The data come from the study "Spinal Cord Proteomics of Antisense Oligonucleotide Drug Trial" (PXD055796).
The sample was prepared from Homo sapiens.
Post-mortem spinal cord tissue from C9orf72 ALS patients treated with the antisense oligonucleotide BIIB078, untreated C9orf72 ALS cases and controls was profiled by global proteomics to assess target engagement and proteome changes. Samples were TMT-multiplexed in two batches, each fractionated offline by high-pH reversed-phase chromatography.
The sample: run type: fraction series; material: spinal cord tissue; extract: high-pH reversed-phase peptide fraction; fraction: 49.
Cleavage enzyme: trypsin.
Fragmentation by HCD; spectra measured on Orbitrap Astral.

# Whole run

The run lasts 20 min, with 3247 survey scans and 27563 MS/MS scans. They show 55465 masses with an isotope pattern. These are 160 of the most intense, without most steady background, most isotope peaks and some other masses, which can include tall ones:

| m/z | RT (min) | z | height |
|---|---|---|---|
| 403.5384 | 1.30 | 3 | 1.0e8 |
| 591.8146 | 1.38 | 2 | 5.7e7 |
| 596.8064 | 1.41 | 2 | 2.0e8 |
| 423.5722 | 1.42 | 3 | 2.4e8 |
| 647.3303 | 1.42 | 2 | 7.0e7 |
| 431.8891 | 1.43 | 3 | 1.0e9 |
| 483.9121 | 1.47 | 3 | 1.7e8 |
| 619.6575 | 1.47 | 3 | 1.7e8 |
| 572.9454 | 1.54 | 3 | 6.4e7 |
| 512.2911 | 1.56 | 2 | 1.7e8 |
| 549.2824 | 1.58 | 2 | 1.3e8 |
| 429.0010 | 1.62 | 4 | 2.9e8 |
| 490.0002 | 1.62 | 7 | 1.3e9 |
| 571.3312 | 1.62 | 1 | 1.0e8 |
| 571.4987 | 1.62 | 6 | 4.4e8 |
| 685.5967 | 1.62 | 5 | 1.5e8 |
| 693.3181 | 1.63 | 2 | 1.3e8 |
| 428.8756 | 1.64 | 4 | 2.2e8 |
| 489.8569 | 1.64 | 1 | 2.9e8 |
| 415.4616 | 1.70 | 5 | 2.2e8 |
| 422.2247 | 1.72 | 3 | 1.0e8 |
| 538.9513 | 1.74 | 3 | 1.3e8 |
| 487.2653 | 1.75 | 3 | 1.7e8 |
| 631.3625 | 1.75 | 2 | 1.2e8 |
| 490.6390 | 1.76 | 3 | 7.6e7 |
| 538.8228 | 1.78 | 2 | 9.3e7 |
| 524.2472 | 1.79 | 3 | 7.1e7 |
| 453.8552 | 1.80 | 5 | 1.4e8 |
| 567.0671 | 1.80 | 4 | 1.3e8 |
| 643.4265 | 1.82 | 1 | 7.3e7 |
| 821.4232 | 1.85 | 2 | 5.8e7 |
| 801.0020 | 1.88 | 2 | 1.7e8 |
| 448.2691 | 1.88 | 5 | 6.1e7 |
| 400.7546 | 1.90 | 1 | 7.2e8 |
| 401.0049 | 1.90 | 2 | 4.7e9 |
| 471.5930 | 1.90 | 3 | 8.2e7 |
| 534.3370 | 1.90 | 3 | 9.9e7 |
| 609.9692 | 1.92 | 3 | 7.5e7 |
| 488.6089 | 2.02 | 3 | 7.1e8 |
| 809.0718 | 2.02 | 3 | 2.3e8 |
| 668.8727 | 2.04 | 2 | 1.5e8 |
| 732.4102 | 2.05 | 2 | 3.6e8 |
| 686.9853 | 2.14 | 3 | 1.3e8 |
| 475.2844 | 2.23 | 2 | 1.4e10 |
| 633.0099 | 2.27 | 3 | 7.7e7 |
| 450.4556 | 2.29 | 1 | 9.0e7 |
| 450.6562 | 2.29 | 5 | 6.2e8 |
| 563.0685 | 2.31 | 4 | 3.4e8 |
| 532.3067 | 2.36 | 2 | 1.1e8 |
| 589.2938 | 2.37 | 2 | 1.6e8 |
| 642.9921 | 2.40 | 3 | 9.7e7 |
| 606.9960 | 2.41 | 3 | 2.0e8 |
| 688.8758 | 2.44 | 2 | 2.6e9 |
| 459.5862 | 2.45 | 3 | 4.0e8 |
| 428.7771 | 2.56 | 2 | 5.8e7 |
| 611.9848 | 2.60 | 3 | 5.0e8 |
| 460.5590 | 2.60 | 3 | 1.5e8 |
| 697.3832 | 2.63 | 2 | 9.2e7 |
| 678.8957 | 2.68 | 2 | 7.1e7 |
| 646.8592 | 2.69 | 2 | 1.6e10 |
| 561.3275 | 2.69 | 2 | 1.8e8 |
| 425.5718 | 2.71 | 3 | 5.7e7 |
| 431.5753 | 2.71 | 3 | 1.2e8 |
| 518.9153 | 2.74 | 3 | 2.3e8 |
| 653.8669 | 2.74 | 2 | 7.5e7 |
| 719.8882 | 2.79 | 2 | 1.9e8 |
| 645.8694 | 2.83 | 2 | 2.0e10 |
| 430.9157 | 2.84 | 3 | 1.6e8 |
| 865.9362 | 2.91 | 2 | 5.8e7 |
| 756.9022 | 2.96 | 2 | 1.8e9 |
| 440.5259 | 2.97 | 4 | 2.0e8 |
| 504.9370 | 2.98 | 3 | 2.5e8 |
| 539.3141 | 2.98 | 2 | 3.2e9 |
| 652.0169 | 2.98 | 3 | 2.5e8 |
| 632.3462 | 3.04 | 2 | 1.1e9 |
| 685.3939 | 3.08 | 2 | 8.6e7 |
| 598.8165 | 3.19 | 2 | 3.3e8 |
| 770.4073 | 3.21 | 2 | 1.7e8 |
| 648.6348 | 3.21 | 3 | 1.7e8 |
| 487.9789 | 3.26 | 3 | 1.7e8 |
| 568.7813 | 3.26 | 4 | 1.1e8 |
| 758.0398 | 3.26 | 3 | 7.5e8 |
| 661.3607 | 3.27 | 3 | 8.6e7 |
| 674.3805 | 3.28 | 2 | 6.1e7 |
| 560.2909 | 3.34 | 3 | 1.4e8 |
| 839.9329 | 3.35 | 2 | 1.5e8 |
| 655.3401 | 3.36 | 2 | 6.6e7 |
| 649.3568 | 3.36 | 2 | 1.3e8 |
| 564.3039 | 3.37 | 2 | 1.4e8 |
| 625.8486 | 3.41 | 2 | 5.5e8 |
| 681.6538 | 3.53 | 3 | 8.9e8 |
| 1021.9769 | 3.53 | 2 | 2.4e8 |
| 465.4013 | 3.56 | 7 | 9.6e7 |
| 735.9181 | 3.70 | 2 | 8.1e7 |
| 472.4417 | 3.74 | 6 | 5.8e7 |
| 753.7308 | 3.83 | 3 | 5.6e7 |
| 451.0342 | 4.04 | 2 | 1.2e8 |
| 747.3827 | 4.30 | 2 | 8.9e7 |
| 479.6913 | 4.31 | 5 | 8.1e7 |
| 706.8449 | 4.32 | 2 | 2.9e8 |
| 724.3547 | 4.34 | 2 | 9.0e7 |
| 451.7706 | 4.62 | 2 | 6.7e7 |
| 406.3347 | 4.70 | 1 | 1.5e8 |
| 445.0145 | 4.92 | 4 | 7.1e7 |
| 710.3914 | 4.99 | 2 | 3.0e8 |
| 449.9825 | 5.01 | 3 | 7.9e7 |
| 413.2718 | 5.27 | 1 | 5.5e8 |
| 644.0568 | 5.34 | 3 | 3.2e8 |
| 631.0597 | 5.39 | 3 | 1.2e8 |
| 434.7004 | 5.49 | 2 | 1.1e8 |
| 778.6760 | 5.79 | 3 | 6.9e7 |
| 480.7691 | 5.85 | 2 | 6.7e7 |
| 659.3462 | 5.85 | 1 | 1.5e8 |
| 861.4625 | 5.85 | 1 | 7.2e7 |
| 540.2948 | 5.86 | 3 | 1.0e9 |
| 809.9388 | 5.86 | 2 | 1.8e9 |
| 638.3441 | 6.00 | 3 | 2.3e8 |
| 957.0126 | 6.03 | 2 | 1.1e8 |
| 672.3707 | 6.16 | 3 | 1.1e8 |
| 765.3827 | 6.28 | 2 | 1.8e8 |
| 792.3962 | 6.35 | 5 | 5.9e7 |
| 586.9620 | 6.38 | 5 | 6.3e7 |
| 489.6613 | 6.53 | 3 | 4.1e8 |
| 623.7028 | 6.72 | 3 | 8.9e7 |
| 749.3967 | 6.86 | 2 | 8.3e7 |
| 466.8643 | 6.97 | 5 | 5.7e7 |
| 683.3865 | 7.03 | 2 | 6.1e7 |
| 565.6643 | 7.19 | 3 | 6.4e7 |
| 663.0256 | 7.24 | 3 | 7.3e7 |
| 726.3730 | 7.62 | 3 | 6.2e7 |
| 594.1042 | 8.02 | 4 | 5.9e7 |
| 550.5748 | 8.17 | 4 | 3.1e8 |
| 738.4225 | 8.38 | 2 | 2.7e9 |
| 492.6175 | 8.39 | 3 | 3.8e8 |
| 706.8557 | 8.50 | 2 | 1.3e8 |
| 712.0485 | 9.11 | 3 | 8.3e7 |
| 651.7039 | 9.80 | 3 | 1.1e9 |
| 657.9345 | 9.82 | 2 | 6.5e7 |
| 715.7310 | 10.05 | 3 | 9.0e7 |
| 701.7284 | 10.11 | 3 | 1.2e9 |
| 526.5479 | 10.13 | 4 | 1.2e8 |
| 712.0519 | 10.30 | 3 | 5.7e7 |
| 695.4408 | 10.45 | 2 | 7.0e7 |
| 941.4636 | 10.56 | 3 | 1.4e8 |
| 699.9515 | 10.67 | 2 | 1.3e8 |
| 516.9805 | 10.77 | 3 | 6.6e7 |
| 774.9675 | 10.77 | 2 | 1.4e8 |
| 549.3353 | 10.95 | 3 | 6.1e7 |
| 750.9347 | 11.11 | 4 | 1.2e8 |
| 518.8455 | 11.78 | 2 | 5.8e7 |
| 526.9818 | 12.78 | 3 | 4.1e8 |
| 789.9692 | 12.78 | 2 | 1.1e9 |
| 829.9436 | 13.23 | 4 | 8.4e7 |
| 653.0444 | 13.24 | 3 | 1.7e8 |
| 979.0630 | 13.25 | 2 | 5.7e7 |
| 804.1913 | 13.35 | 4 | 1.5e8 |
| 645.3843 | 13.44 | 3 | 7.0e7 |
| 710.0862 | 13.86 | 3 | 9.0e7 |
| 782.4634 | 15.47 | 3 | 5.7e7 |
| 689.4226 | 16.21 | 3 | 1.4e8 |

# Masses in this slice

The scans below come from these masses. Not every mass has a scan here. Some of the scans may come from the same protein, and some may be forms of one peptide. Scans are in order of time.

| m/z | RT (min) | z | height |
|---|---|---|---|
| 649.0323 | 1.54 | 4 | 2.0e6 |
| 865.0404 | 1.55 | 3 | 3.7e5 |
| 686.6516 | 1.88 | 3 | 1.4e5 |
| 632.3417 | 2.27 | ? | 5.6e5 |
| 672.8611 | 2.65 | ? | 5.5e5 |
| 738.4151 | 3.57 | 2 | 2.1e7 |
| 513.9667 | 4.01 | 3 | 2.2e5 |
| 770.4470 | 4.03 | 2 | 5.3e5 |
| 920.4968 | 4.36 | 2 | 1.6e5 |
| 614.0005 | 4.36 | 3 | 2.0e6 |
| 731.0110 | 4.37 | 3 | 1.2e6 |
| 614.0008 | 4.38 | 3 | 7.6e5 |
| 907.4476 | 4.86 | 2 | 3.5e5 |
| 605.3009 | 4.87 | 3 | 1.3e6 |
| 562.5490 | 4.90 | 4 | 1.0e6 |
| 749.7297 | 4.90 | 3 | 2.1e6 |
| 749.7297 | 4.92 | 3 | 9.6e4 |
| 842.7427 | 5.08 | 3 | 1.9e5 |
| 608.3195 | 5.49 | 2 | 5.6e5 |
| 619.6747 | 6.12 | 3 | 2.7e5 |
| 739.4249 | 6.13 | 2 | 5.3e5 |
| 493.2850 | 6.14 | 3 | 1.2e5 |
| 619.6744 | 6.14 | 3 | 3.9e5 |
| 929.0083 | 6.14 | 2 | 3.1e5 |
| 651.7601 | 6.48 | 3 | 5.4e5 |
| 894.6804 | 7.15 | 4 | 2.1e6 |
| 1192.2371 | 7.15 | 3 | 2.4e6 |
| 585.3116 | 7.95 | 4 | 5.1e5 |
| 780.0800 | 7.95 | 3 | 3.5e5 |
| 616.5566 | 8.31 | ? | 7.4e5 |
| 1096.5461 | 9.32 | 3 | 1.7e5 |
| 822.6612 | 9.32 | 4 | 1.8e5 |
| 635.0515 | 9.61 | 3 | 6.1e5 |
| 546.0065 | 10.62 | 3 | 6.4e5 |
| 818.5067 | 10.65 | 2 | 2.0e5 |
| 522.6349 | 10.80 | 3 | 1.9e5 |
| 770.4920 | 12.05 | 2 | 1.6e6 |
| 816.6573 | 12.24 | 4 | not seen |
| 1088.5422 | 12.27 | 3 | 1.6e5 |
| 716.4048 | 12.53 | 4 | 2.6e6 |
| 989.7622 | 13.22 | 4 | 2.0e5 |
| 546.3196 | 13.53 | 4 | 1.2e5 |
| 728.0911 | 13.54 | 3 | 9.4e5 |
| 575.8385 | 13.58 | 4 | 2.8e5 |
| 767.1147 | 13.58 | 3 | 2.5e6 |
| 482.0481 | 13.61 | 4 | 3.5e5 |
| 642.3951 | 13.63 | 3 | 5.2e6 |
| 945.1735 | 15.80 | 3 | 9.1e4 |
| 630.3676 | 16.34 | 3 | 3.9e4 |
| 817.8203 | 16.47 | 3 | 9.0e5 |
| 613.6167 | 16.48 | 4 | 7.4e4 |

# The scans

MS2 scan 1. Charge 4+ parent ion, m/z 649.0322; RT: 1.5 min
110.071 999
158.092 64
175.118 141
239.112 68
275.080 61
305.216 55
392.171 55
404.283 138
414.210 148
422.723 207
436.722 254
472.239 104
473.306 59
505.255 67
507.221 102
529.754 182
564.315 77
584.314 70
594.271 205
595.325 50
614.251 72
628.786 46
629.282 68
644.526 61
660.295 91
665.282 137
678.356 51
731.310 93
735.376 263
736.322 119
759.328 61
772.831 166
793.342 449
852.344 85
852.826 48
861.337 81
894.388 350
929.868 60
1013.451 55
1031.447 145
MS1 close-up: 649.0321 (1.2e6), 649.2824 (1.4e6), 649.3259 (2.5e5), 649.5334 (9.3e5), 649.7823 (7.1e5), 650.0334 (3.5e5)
Proposed peptide: (+304.21)-VC(+57.02)NGHADEC(+57.02)NTHTGAC(+57.02)LGC(+57.02)R
Certainty: 99%
Interpreted peaks:
immonium H	110.071
y1-NH3	158.092
y1	175.118
int TH	239.112
int C(+57.02)N	275.080
whole tag	305.216
y3	392.171
b1	404.283
b5²⁺	436.722
b6²⁺	472.239
y4	505.255
y9-H2O²⁺	507.221
b7²⁺	529.754
b2	564.315
b8²⁺	594.271
p-H2O⁴⁺	644.526
y5	665.282
b3	678.356
b10²⁺	731.310
b4	735.376
y6	736.322
b11-H2O²⁺	772.831
y7	793.342
y15-H2O²⁺	852.344
y15-NH3²⁺	852.826
y15²⁺	861.337
y8	894.388
y16²⁺	929.868
y9-H2O	1013.451
y9	1031.447

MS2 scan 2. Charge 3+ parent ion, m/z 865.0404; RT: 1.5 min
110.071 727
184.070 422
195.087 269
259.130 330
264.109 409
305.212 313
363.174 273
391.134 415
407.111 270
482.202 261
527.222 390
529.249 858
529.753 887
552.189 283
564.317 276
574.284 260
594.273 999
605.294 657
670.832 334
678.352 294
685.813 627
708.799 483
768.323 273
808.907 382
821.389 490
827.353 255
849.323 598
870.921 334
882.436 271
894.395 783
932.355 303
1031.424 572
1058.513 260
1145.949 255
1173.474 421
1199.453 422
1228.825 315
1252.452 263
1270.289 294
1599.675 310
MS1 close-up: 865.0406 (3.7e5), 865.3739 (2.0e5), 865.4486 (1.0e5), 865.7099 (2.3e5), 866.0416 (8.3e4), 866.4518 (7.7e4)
The same neutral mass as scan 1, at another charge and at about the same time. The peaks in common include scan 1's b2, b3, b7²⁺, b8²⁺ and y8.
Proposed peptide: (+304.21)-VC(+57.02)NGHADEC(+57.02)NTHTGAC(+57.02)LGC(+57.02)R
Certainty: 75%
Interpreted peaks:
immonium H	110.071
b7²⁺	529.753
b2	564.317
b8²⁺	594.273
b3	678.352
y13²⁺	768.323
y8	894.395
b7	1058.513

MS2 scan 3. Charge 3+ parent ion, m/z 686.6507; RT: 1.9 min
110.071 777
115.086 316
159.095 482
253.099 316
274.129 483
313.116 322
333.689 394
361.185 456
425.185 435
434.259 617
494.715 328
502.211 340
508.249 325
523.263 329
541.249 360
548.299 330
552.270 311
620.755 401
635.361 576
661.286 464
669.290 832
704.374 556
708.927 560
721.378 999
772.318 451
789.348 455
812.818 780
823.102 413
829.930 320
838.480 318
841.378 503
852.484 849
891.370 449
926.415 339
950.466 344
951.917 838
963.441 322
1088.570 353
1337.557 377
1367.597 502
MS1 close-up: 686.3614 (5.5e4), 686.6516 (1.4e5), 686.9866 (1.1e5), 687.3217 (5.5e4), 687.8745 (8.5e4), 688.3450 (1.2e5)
Proposed peptide: (+304.21)-EWTPC(+57.02)GPHQGQDEGR
Certainty: 99%
Interpreted peaks:
immonium H	110.071
y3	361.185
b1	434.259
y11²⁺	620.755
y6	661.286
y12²⁺	669.290
b3	721.378
y7-NH3	772.318
y7	789.348
y8	926.415
y12	1337.557

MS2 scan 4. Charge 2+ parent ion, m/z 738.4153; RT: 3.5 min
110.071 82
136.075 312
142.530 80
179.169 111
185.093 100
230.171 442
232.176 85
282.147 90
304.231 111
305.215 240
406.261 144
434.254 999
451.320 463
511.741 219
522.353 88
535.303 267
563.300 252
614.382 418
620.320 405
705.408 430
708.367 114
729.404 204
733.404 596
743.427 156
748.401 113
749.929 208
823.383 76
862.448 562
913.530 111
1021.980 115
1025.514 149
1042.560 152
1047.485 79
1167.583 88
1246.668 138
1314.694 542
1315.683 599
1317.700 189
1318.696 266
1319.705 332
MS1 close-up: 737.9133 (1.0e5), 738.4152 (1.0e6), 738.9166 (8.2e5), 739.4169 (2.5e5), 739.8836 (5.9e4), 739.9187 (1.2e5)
Proposed peptide: (+304.21)-EEGIEYK(+304.21)
Certainty: 99%
Interpreted peaks:
immonium Y	136.075
whole tag	305.215
a1	406.261
b1	434.254
y1	451.320
a2	535.303
b2	563.300
y2	614.382
b3	620.320
a4	705.408
p-H2O²⁺	729.404
b4	733.404
y3	743.427
b5	862.448
y5	913.530
b6	1025.514
y6	1042.560

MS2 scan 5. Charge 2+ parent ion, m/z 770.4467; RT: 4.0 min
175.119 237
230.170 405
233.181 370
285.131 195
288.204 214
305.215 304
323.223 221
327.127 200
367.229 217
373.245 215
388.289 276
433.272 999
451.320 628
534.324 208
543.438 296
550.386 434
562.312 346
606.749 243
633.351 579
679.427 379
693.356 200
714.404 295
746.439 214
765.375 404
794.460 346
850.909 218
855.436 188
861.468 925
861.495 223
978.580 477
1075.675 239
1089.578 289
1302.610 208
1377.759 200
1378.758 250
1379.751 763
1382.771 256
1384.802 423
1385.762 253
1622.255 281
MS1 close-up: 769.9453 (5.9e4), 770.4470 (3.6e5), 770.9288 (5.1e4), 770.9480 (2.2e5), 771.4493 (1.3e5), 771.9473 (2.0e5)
Proposed peptide: (+304.21)-QEAIDEVK(+304.21)
Certainty: 99%
Interpreted peaks:
whole tag	305.215
b1	433.272
y1	451.320
a2	534.324
y2	550.386
b2	562.312
b3	633.351
y3	679.427
b4	746.439
y4	794.460
b5	861.468
y6	978.580
b7	1089.578

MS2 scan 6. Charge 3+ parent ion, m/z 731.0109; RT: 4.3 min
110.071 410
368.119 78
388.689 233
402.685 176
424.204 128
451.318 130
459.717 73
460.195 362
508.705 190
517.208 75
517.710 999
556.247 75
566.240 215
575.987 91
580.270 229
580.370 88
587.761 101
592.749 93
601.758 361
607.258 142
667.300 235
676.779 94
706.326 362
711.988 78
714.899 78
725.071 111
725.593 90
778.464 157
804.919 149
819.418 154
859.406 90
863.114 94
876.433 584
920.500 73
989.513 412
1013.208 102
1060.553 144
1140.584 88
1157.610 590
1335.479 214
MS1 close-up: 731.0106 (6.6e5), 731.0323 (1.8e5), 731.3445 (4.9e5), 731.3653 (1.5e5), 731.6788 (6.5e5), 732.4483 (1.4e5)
Proposed peptide: (+304.21)-C(+57.02)DSHDDPALGLVSGQC(+57.02)R
Certainty: 99%
Interpreted peaks:
immonium H	110.071
int HDD	368.119
b4²⁺	402.685
b5²⁺	460.195
b6-H2O²⁺	508.705
b6²⁺	517.710
b7²⁺	566.240
b2	580.270
b8-H2O²⁺	592.749
b8²⁺	601.758
y5	607.258
b3	667.300
y6	706.326
y7	819.418
y8-NH3	859.406
y8	876.433
y9	989.513
y10	1060.553
y11-NH3	1140.584
y11	1157.610

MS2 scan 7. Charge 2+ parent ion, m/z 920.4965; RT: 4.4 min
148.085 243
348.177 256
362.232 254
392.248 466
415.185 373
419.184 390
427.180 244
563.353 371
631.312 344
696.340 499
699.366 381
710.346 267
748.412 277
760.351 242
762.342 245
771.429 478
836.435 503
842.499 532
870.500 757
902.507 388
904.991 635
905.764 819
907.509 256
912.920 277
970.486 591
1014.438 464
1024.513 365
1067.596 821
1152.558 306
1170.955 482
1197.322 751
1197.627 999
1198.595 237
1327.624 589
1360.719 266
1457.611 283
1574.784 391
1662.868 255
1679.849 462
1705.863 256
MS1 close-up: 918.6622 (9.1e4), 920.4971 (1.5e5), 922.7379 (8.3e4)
Proposed peptide: (+304.21)-SHLEVPLEENVNR
Certainty: 99%
Interpreted peaks:
b1	392.248
y5	631.312
y6	760.351
b4	771.429
a5	842.499
b5	870.500
y8	970.486
y10	1198.595

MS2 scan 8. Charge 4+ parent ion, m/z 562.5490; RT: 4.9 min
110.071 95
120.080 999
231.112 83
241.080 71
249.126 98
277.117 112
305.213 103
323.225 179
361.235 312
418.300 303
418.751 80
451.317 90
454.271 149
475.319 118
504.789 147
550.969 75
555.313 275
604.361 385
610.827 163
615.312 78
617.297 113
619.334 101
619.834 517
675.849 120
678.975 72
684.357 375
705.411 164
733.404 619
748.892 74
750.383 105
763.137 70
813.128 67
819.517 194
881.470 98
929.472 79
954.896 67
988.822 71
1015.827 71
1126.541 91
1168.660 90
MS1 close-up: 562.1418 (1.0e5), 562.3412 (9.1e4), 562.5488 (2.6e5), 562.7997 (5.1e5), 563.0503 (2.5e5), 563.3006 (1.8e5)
Proposed peptide: (+304.21)-LGQ(+0.98)EFEETTADNRK(+304.21)
Certainty: 99%
Interpreted peaks:
immonium F	120.080
int EF	277.117
whole tag	305.213
y3²⁺	361.235
b1	418.300
y4²⁺	418.751
y1	451.317
y5²⁺	454.271
b2	475.319
y6²⁺	504.789
y7²⁺	555.313
b3	604.361
y8-H2O²⁺	610.827
y8²⁺	619.834
y9-NH3²⁺	675.849
y9²⁺	684.357
a4	705.411
b4	733.404
y10-H2O²⁺	748.892

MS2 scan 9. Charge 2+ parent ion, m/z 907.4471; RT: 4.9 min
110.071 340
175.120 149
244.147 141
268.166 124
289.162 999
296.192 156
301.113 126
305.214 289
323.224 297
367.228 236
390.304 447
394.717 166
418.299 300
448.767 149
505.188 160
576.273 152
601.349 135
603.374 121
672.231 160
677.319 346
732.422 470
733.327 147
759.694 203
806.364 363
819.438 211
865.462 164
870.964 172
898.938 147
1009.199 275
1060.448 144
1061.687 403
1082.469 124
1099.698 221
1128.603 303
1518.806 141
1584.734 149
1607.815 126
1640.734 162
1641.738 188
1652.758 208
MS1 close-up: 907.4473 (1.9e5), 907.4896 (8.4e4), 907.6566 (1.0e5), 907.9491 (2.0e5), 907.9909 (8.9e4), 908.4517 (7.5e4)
Proposed peptide: (+304.21)-LGQEFEETTADNR
Certainty: 99%
Interpreted peaks:
y1	175.120
y2	289.162
int ADN	301.113
whole tag	305.214
a1	390.304
b1	418.299
y5	576.273
b3	603.374
y6	677.319
b4	732.422
y7	806.364
p-NH3²⁺	898.938
y9	1082.469

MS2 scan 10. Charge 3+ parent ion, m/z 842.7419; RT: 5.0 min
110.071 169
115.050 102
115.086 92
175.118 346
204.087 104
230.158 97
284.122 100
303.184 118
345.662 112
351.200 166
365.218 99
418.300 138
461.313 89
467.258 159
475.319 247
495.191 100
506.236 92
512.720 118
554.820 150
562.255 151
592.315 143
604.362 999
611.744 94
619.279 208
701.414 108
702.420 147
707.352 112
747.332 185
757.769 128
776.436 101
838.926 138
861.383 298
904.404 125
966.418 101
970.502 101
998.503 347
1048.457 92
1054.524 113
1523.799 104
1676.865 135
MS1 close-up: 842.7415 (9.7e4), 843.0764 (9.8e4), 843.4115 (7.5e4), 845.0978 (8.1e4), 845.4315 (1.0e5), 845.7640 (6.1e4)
Proposed peptide: (+304.21)-LGEPPPLGEGGGGGGEGGGAGGGSGER
Certainty: 90%
Interpreted peaks:
int GG	115.050
y1	175.118
int GEP	284.122
y8²⁺	345.662
int PPLG	365.218
b1	418.300
b2	475.319
y6	562.255
b3	604.362
y7	619.279
b4	701.414
y9	747.332
y11	861.383
y23-H2O²⁺	904.404

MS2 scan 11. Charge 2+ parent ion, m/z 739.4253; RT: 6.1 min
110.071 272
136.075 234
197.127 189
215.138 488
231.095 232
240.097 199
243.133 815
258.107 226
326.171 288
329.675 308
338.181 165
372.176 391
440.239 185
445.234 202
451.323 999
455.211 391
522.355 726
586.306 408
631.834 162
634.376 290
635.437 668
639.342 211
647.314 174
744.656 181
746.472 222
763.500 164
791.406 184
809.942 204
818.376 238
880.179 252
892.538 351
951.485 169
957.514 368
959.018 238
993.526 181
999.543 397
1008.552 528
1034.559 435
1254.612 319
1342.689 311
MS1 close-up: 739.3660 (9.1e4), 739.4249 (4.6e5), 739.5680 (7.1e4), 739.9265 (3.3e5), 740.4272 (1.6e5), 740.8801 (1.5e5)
Proposed peptide: LEETLEQLAK(+304.21)
Certainty: 90%
Alternative assignments: LEETIEQLAK(+304.21), probability 10%
Interpreted peaks (first sequence):
a2	215.138
int ET	231.095
int EQ-H2O	240.097
b2	243.133
int EQ	258.107
b3	372.176
y1	451.323
b4-H2O	455.211
y2	522.355
b5	586.306
y3	635.437
y4-NH3	746.472
y4	763.500
y5	892.538

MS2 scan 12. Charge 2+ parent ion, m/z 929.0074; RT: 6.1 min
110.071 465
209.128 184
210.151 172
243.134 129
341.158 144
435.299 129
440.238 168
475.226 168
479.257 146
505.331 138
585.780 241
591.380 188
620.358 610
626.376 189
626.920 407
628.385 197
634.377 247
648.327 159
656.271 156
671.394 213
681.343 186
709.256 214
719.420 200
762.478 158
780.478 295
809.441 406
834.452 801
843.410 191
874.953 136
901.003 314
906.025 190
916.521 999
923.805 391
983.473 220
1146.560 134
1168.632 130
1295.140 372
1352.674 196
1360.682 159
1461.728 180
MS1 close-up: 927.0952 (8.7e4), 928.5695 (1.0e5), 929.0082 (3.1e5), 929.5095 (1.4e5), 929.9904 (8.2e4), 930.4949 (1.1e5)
Proposed peptide: (+304.21)-SLDVN(+0.98)QDSELK(+304.21)
Certainty: 98%
Interpreted peaks:
b2	505.331
b3	620.358
b4	719.420
y4-H2O	762.478
y4	780.478
b5	834.452
b8-H2O	1146.560
y9	1352.674

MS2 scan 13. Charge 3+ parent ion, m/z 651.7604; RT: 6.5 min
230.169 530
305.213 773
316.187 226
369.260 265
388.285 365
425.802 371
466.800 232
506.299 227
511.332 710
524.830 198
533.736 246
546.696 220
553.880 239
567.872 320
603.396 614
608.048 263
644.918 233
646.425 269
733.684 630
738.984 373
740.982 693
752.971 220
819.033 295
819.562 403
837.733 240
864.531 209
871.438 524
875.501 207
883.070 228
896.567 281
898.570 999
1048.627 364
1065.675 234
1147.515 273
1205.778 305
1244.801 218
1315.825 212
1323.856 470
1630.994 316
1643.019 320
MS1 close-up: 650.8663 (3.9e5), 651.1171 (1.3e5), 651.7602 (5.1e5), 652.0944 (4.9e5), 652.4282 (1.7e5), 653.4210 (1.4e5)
Proposed peptide: (+304.21)-K(+304.21)LGNLAK(+304.21)PTV
Certainty: 98%
Interpreted peaks:
whole tag	305.213
y3	316.187
b1²⁺	369.260
b2²⁺	425.802
y6²⁺	466.800
b4²⁺	511.332
b5²⁺	567.872
b6²⁺	603.396
b7²⁺	819.562
b6	1205.778

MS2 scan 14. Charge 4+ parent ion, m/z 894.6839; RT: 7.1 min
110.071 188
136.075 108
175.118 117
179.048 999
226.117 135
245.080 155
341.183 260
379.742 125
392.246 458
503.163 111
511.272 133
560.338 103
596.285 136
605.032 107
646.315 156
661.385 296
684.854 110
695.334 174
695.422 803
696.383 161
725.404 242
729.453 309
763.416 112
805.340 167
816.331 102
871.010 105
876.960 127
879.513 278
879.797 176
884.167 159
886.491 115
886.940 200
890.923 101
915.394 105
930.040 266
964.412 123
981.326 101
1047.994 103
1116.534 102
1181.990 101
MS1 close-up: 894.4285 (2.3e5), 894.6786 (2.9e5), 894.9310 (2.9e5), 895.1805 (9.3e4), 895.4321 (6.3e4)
Proposed peptide: (+304.21)-SPATPQAK(+304.21)PDGVTATAADEEEDEYSGGLC(+57.02) selected as M+1
Certainty: 90%
Interpreted peaks:
immonium Y	136.075
y1	179.048
int PQ	226.117
b1	392.246
int DEEE	503.163
b3	560.338
b4	661.385
b8²⁺	695.422
b12²⁺	879.513
b6	886.491
b13²⁺	930.040

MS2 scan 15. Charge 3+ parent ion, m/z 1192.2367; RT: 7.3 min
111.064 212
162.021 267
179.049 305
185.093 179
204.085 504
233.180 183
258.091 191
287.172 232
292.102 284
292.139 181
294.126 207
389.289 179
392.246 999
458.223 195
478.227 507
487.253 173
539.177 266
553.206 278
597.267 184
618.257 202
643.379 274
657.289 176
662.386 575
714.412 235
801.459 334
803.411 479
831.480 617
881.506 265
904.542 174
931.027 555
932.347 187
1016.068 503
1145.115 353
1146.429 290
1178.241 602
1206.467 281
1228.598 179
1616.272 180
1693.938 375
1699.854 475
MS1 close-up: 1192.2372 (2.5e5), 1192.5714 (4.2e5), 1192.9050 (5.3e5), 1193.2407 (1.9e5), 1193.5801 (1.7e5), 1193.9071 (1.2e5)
Proposed peptide: (+304.21)-SPATPQAK(+304.21)PDGVTATAADEEEDEYSGGLC(+57.02)
Certainty: 60%
Interpreted peaks:
y1	179.049
b1	392.246
b4-H2O	643.379
b10²⁺	801.459
b15²⁺	1016.068

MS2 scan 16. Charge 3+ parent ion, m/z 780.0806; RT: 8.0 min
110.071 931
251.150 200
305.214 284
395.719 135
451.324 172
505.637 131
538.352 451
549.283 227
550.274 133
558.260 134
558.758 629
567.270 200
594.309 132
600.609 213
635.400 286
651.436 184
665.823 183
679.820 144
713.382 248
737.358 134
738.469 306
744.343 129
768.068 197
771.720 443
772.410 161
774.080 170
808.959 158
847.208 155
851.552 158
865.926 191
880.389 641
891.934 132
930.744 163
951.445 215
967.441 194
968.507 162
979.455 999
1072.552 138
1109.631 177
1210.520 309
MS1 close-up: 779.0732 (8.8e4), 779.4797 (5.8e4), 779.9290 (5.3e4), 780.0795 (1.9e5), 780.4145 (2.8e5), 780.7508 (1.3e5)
Proposed peptide: (+304.21)-EDSDEVHLEELSLSK(+304.21)
Certainty: 99%
Interpreted peaks:
immonium H	110.071
int HL	251.150
whole tag	305.214
y1	451.324
y2	538.352
b2	549.283
b7²⁺	558.758
y3	651.436
b9²⁺	679.820
y4	738.469
b10²⁺	744.343
p-H2O³⁺	774.080
y5	851.552
b5	880.389
b13-H2O²⁺	891.934
b6	979.455
y7	1109.631

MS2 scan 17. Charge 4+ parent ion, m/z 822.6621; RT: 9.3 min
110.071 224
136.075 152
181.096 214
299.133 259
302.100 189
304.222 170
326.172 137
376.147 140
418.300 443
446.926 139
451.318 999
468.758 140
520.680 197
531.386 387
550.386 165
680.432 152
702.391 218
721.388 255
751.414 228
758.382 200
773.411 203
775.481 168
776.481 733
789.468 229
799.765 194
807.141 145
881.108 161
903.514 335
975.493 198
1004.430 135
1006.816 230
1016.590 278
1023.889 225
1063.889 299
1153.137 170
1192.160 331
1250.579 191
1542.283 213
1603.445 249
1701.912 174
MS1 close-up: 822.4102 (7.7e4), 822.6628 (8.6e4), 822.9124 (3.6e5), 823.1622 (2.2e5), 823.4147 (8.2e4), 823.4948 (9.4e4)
Proposed peptide: (+304.21)-IIEENITSAAPSNDQDGEYC(+57.02)PEVK(+304.21)
Certainty: 90%
Interpreted peaks:
immonium Y	136.075
int PSN	299.133
int PEV	326.172
b1	418.300
y1	451.318
y5²⁺	468.758
b2	531.386
y2	550.386
y4	776.481
b4	789.468
b5	903.514
b6	1016.590

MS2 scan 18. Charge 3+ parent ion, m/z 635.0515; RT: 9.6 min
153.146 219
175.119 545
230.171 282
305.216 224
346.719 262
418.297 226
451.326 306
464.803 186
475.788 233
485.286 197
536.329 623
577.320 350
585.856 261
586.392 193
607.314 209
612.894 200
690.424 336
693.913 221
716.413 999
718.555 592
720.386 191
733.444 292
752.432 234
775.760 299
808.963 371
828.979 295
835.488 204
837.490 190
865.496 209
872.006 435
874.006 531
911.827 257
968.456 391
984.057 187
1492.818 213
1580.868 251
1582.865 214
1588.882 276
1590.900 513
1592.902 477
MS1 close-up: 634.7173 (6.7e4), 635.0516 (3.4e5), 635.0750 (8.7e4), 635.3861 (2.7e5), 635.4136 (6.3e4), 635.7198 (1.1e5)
Proposed peptide: (+304.21)-GYK(+304.21)NVFNALIR
Certainty: 90%
Interpreted peaks:
y1	175.119
whole tag	305.216
b4²⁺	536.329
b5²⁺	585.856
b7²⁺	716.413
y6	733.444

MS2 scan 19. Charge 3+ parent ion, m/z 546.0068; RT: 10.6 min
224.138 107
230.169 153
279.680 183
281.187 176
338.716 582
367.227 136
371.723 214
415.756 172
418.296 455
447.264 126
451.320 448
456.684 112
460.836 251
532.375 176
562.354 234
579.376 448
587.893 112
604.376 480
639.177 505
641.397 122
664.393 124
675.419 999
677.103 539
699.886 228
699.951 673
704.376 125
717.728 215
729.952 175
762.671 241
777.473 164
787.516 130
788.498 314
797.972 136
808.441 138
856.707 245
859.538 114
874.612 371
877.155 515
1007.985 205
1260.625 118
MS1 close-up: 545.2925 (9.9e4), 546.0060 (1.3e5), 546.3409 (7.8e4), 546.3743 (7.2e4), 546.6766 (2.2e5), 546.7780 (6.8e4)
Proposed peptide: (+304.21)-LWALATPQK(+304.21)
Certainty: 99%
Interpreted peaks:
y3²⁺	338.716
y5-H2O²⁺	415.756
b1	418.296
y1	451.320
y2-NH3	562.354
y2	579.376
b2	604.376
b3	675.419
y4	777.473
b4	788.498
b5	859.538

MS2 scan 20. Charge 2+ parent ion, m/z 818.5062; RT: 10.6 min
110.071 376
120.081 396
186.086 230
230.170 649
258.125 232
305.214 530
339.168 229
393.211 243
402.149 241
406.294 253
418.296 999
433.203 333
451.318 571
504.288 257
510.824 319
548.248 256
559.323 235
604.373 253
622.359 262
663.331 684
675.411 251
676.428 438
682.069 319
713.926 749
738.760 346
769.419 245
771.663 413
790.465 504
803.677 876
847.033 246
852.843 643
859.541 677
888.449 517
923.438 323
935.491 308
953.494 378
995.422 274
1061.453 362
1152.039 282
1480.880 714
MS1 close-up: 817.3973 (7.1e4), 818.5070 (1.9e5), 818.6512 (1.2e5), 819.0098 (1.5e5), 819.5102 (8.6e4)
The same neutral mass as scan 19, at another charge and at about the same time. Recurring here: scan 19's b1, b2, b3 and y1.
Proposed peptide: (+304.21)-LWALATPQK(+304.21)
Certainty: 98%
Interpreted peaks:
whole tag	305.214
b1	418.296
y1	451.318
b2	604.373
b3	675.411
y3	676.428

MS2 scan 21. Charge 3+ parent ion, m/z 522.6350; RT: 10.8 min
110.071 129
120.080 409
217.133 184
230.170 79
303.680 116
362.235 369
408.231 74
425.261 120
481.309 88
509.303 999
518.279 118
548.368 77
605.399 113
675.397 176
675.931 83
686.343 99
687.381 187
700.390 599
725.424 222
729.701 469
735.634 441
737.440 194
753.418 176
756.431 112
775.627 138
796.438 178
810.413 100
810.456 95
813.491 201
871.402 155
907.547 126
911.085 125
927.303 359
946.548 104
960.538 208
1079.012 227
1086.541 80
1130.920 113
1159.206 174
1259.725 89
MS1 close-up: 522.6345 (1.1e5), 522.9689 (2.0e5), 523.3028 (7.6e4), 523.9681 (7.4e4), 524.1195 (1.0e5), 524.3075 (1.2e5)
Proposed peptide: (+304.21)-GFPFLFQHIR
Certainty: 99%
Interpreted peaks:
immonium H	110.071
immonium F	120.080
b1	362.235
y3-NH3	408.231
y3	425.261
a2	481.309
b2	509.303
b9-H2O²⁺	687.381
y5	700.390
a4	725.424
b4	753.418
y6-NH3	796.438
y7	960.538

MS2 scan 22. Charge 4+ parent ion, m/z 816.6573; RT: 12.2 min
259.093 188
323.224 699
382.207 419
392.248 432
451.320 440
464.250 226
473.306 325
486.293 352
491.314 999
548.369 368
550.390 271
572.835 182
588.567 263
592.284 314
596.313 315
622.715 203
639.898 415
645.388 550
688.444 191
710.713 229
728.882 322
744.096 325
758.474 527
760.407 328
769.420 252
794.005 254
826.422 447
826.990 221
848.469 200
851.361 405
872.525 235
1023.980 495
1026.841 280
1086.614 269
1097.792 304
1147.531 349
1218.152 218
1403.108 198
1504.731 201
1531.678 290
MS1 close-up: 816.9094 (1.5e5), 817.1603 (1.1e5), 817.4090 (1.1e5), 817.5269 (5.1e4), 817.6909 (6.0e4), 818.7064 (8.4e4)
Proposed peptide: (+304.21)-SVPGLNVDMEEEEEEEDIDHLVK(+304.21)
Certainty: 90%
Interpreted peaks:
int PGLN	382.207
b1	392.248
y1	451.320
b2-H2O	473.306
b2	491.314
y2	550.390
b4	645.388
b5	758.474
b6	872.525
y14²⁺	1023.980
b8	1086.614

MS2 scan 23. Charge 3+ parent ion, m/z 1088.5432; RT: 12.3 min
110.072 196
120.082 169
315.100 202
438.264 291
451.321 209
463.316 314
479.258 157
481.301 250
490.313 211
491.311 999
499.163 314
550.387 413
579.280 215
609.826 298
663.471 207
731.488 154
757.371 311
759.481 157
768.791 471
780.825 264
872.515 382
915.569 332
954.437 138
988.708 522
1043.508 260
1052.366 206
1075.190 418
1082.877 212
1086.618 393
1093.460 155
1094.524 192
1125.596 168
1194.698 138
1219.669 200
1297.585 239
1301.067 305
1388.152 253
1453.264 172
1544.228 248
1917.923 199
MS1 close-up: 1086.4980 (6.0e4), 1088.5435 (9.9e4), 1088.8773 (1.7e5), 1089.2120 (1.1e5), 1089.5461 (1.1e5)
Same neutral mass as scan 22, at another charge and at about the same time. Recurring here: that scan's b2, b6, b8, y1 and y2.
Proposed peptide: (+304.21)-SVPGLNVDMEEEEEEEDIDHLVK(+304.21)
Certainty: 90%
Interpreted peaks:
immonium H	110.072
y1	451.321
a2	463.316
int IDHL	479.258
b2	491.311
y2	550.387
y3	663.471
b6	872.515
y5	915.569
p-NH3³⁺	1082.877
b8	1086.618
b20²⁺	1301.067
y13	1917.923

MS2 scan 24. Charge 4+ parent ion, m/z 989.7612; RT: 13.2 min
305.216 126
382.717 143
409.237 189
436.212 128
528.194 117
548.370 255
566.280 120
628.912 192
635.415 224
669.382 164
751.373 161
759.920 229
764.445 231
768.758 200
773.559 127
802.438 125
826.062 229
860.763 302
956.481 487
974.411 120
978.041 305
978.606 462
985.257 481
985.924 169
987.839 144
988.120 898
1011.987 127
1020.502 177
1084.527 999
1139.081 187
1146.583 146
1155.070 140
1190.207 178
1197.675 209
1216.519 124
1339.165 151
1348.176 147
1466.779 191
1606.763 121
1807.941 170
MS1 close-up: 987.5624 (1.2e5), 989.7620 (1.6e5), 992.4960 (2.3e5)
Proposed peptide: (+304.21)-ENIEK(+304.21)DEDDVDQELANIDPTWIESPK(+304.21) selected as M+1
Certainty: 85%
Interpreted peaks:
whole tag	305.216
y2	548.370
y3	635.415
b6²⁺	669.382
y4	764.445
y11²⁺	802.438
p-NH3⁴⁺	985.257
b13²⁺	1084.527
b18-NH3²⁺	1339.165
b7	1466.779

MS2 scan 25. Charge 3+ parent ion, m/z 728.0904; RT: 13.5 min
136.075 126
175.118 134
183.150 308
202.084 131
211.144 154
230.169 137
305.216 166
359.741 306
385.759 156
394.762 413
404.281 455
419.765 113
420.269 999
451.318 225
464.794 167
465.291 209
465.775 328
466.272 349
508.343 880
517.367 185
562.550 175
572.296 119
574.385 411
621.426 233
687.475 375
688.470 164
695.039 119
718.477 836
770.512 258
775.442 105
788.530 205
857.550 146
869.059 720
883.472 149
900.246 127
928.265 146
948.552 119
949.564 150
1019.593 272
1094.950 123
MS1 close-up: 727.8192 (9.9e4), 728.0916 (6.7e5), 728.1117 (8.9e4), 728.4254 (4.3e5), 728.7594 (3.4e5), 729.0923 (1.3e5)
Proposed peptide: (+304.21)-VIGLTC(+57.02)ALGSGMPLGK(+304.21)
Certainty: 99%
Interpreted peaks:
int PL-CO	183.150
int GSG	202.084
int PL	211.144
whole tag	305.216
y4²⁺	359.741
b1	404.281
y1	451.318
y2	508.343
b2	517.367
b3	574.385
y3	621.426
b4	687.475
y4	718.477
b5-H2O	770.512
b5	788.530
b6	948.552
b7	1019.593

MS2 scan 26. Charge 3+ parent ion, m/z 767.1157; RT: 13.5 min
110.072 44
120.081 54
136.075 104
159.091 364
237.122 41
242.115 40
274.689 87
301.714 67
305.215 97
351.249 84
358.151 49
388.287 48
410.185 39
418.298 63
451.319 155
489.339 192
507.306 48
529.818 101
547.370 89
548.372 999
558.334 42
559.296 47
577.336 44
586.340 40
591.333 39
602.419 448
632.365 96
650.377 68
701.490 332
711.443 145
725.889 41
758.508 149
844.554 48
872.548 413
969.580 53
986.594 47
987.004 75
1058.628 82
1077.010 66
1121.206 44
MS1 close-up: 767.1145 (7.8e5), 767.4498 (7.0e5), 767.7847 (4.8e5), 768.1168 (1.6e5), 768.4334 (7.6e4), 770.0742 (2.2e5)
Proposed peptide: (+304.21)-LALVGNWGTTGLTYPK(+304.21)
Certainty: 99%
Interpreted peaks:
immonium Y	136.075
immonium W	159.091
y2²⁺	274.689
whole tag	305.215
int GNW	358.151
b1	418.298
y1	451.319
b2	489.339
y2	548.372
b3	602.419
b4	701.490
y3	711.443
b5	758.508
a6	844.554
b6	872.548
b7	1058.628

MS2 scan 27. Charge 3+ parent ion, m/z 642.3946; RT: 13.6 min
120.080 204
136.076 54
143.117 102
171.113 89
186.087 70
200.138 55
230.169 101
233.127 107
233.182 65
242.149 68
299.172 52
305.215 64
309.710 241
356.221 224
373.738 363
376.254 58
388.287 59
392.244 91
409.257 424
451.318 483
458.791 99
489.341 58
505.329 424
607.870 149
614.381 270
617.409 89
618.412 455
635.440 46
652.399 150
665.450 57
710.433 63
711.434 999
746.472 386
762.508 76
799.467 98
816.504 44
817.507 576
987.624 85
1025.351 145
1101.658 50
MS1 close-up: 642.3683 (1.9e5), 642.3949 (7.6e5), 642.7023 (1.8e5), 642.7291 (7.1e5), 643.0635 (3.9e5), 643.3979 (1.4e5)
Proposed peptide: (+304.21)-SLLQAVANLPYK(+304.21)
Certainty: 99%
Interpreted peaks:
immonium Y	136.076
int AV-CO	143.117
int AV	171.113
int AN	186.087
int LQ	242.149
int QAV	299.172
whole tag	305.215
y3²⁺	356.221
b1	392.244
y1	451.318
b2	505.329
y2	614.381
b3	618.412
y3	711.434
b4	746.472
b5	817.507
b8	1101.658

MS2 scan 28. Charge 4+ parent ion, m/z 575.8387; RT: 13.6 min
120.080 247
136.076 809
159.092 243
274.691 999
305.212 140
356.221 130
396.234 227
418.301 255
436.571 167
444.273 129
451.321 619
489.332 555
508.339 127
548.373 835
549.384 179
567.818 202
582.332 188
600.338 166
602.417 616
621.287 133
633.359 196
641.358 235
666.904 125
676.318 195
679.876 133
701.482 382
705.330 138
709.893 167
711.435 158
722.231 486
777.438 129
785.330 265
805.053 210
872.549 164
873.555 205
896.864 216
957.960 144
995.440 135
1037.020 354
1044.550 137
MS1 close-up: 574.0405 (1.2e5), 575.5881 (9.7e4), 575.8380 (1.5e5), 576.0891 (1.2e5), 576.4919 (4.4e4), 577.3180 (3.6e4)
Proposed peptide: (+304.21)-LALVGNWGTTGLTYPK(+304.21) selected as M+1
Certainty: 99%
Interpreted peaks:
immonium Y	136.076
immonium W	159.092
y2²⁺	274.691
whole tag	305.212
y3²⁺	356.221
b1	418.301
y1	451.321
b2	489.332
y2	548.373
b3	602.417
b4	701.482
y3	711.435
b6	872.549
b6 iso1	873.555

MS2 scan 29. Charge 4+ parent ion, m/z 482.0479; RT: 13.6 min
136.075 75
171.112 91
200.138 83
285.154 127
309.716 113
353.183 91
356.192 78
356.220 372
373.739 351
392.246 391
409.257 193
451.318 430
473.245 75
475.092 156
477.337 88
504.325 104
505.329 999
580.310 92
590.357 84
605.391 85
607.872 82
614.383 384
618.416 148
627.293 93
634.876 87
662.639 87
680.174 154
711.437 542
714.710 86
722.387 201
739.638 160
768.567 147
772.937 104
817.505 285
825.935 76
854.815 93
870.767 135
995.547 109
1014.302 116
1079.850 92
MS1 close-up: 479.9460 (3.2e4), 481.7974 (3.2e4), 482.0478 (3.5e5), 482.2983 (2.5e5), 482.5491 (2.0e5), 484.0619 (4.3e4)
The same neutral mass as scan 27, in a different charge state and at about the same time. Shared peaks include scan 27's b1, b2, b3, b5, y1, y2, y3 and y3²⁺.
Proposed peptide: (+304.21)-SLLQAVANLPYK(+304.21)
Certainty: 99%
Interpreted peaks:
immonium Y	136.075
int AV	171.112
int VAN	285.154
int AVAN	356.192
y3²⁺	356.220
b1	392.246
y1	451.318
a2	477.337
b2	505.329
y8²⁺	590.357
y2	614.383
b3	618.416
y3	711.437
b5	817.505

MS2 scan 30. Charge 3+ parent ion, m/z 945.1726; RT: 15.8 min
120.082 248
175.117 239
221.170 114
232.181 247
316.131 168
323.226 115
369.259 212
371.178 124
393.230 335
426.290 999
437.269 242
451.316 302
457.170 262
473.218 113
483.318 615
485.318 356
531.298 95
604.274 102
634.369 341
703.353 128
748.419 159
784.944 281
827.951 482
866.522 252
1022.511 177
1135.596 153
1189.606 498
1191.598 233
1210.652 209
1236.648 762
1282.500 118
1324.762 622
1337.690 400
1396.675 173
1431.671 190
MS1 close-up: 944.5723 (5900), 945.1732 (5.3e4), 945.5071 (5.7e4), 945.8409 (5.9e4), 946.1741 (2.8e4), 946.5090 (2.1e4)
Proposed peptide: (+304.21)-K(+304.21)NPNFDIC(+57.02)TLFMEVMLPR
Certainty: 90%
Interpreted peaks:
immonium F	120.082
y1	175.117
b1²⁺	369.259
b2²⁺	426.290
y8	1022.511
y9	1135.596
y10	1236.648
b6	1324.762
y11	1396.675

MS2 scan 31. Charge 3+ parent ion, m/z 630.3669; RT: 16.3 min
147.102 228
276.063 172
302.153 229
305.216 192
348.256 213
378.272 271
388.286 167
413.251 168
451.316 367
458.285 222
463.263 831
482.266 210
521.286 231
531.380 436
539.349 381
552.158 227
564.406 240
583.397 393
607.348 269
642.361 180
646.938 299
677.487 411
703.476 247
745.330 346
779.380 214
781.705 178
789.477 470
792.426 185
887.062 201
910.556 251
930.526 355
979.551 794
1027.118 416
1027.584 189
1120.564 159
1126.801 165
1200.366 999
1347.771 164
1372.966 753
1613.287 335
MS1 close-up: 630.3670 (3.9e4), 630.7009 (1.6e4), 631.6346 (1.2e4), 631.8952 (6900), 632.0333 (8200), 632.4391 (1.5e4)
Proposed peptide: (+304.21)-LFC(+57.02)DIAGMLLK(+304.21)
Certainty: 90%
Interpreted peaks:
whole tag	305.216
y1	451.316
y2	564.406
y3	677.487

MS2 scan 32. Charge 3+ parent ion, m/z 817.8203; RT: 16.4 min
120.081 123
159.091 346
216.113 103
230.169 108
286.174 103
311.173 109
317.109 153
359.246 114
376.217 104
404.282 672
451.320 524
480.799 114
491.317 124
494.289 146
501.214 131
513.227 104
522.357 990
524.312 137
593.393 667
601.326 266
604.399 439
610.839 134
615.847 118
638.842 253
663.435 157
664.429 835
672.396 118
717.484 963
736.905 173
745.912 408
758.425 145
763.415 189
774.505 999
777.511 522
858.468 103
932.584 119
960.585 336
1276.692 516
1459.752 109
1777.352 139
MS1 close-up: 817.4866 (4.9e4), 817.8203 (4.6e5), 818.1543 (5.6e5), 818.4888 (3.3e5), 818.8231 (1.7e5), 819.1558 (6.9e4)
Proposed peptide: (+304.21)-VSLLGWSDGGITALIAAAK(+304.21)
Certainty: 99%
Interpreted peaks:
immonium W	159.091
int ITA	286.174
int SDGG	317.109
b1	404.282
y1	451.320
b2	491.317
y2	522.357
y3	593.393
b3	604.399
y4	664.429
b4	717.484
b5	774.505
y5	777.511
a6	932.584
b6	960.585
b10	1276.692

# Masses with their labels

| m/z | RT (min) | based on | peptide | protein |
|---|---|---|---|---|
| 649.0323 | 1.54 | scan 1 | (+304.21)-VC(+57.02)NGHADEC(+57.02)NTHTGAC(+57.02)LGC(+57.02)R | LAMB2 |
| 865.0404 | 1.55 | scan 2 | (+304.21)-VC(+57.02)NGHADEC(+57.02)NTHTGAC(+57.02)LGC(+57.02)R (uncertain) | LAMB2, if the peptide is right |
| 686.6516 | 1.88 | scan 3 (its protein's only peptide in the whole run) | (+304.21)-EWTPC(+57.02)GPHQGQDEGR | SAMD1 (rests on one peptide) |
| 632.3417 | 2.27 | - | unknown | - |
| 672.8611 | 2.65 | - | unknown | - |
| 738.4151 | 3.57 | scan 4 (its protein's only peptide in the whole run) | (+304.21)-EEGIEYK(+304.21) | DLD (rests on one peptide) |
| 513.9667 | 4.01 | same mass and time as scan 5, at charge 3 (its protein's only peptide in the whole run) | (+304.21)-QEAIDEVK(+304.21) | RABEP1 (rests on one peptide) |
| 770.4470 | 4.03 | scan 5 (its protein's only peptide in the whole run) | (+304.21)-QEAIDEVK(+304.21) | RABEP1 (rests on one peptide) |
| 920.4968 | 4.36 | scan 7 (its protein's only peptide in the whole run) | (+304.21)-SHLEVPLEENVNR | CCDC124 (rests on one peptide) |
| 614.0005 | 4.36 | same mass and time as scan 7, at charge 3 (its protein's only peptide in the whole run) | (+304.21)-SHLEVPLEENVNR | CCDC124 (rests on one peptide) |
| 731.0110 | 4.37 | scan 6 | (+304.21)-C(+57.02)DSHDDPALGLVSGQC(+57.02)R | LAMB2 |
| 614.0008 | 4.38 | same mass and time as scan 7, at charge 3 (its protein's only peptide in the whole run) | (+304.21)-SHLEVPLEENVNR | CCDC124 (rests on one peptide) |
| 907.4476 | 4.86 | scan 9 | (+304.21)-LGQEFEETTADNR | PMP2 |
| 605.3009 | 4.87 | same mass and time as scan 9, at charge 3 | (+304.21)-LGQEFEETTADNR | PMP2 |
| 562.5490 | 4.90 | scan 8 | (+304.21)-LGQ(+0.98)EFEETTADNRK(+304.21) | PMP2 |
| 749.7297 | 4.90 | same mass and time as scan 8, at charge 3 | (+304.21)-LGQ(+0.98)EFEETTADNRK(+304.21) | PMP2 |
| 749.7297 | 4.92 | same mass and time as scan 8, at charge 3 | (+304.21)-LGQ(+0.98)EFEETTADNRK(+304.21) | PMP2 |
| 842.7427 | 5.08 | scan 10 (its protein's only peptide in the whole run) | (+304.21)-LGEPPPLGEGGGGGGEGGGAGGGSGER | MTCL3 (rests on one peptide) |
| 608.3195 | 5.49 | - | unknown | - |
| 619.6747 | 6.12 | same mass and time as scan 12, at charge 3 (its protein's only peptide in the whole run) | (+304.21)-SLDVN(+0.98)QDSELK(+304.21) | S100A13 (rests on one peptide) |
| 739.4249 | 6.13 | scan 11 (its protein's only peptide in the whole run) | LEETLEQLAK(+304.21) | OSBP (or a close relative) (rests on one peptide) |
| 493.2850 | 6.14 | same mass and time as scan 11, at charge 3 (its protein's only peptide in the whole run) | LEETLEQLAK(+304.21) | OSBP (or a close relative) (rests on one peptide) |
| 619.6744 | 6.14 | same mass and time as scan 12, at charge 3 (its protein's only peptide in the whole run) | (+304.21)-SLDVN(+0.98)QDSELK(+304.21) | S100A13 (rests on one peptide) |
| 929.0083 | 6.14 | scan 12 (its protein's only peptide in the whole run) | (+304.21)-SLDVN(+0.98)QDSELK(+304.21) | S100A13 (rests on one peptide) |
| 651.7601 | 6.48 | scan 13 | (+304.21)-K(+304.21)LGNLAK(+304.21)PTV | PMP2 |
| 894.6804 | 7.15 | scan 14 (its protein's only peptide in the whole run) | (+304.21)-SPATPQAK(+304.21)PDGVTATAADEEEDEYSGGLC(+57.02) selected as M+1 | NAPG (rests on one peptide) |
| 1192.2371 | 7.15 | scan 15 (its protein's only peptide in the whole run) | (+304.21)-SPATPQAK(+304.21)PDGVTATAADEEEDEYSGGLC(+57.02) (uncertain) | NAPG, if the peptide is right (rests on one peptide) |
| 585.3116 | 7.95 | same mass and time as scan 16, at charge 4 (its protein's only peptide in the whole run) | (+304.21)-EDSDEVHLEELSLSK(+304.21) | LSP1 (rests on one peptide) |
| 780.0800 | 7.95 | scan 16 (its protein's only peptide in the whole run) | (+304.21)-EDSDEVHLEELSLSK(+304.21) | LSP1 (rests on one peptide) |
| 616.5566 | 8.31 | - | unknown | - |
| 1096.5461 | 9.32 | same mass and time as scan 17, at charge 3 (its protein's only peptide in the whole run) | (+304.21)-IIEENITSAAPSNDQDGEYC(+57.02)PEVK(+304.21) | SRPK2 (rests on one peptide) |
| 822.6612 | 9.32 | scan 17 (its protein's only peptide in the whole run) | (+304.21)-IIEENITSAAPSNDQDGEYC(+57.02)PEVK(+304.21) | SRPK2 (rests on one peptide) |
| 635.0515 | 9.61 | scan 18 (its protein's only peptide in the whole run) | (+304.21)-GYK(+304.21)NVFNALIR | SLC25A11 (rests on one peptide) |
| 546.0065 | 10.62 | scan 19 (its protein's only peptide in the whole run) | (+304.21)-LWALATPQK(+304.21) | LARP6 (rests on one peptide) |
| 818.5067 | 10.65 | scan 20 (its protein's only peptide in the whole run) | (+304.21)-LWALATPQK(+304.21) | LARP6 (rests on one peptide) |
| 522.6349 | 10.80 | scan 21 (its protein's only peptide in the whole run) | (+304.21)-GFPFLFQHIR | USP34 (rests on one peptide) |
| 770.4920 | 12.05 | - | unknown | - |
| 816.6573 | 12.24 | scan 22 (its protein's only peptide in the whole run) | (+304.21)-SVPGLNVDMEEEEEEEDIDHLVK(+304.21) | SYTL4 (rests on one peptide) |
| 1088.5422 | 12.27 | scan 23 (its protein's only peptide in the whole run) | (+304.21)-SVPGLNVDMEEEEEEEDIDHLVK(+304.21) | SYTL4 (rests on one peptide) |
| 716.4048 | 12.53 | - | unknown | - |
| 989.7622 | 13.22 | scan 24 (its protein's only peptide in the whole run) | (+304.21)-ENIEK(+304.21)DEDDVDQELANIDPTWIESPK(+304.21) selected as M+1 | SRPK2 (rests on one peptide) |
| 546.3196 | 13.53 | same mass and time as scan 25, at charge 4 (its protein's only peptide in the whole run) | (+304.21)-VIGLTC(+57.02)ALGSGMPLGK(+304.21) | CLCN2 (rests on one peptide) |
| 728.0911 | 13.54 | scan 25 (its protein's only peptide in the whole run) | (+304.21)-VIGLTC(+57.02)ALGSGMPLGK(+304.21) | CLCN2 (rests on one peptide) |
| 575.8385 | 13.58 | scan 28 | (+304.21)-LALVGNWGTTGLTYPK(+304.21) selected as M+1 | DYSF |
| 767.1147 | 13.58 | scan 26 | (+304.21)-LALVGNWGTTGLTYPK(+304.21) | DYSF |
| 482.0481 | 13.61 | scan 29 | (+304.21)-SLLQAVANLPYK(+304.21) | COL12A1 |
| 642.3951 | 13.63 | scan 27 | (+304.21)-SLLQAVANLPYK(+304.21) | COL12A1 |
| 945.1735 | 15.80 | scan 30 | (+304.21)-K(+304.21)NPNFDIC(+57.02)TLFMEVMLPR | DYSF |
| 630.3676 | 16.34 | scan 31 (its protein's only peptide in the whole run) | (+304.21)-LFC(+57.02)DIAGMLLK(+304.21) | MAP3K4 (rests on one peptide) |
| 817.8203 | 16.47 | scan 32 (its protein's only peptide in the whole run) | (+304.21)-VSLLGWSDGGITALIAAAK(+304.21) | BPHL (rests on one peptide) |
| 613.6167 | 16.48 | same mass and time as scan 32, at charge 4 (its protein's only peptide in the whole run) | (+304.21)-VSLLGWSDGGITALIAAAK(+304.21) | BPHL (rests on one peptide) |

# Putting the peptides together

- Scans 1 and 6: 2 peptides of Laminin subunit beta-2 (LAMB2, P55268). These scans cover residues 423-439 and 878-897 of its 1798 residues. Scan 2 may belong here too.
- Scans 8, 9 and 13: 3 peptides of Myelin P2 protein (PMP2, P02689). These scans cover residues 32-41 and 67-80 of its 132 residues.
- Scans 17 and 24: 2 peptides of SRSF protein kinase 2 (SRPK2, P78362). These scans cover residues 301-324 and 357-382 of its 688 residues.
- Scans 26, 28 and 30: 2 peptides of Dysferlin (DYSF, O75923). These scans cover residues 888-903 and 1376-1393 of its 2080 residues.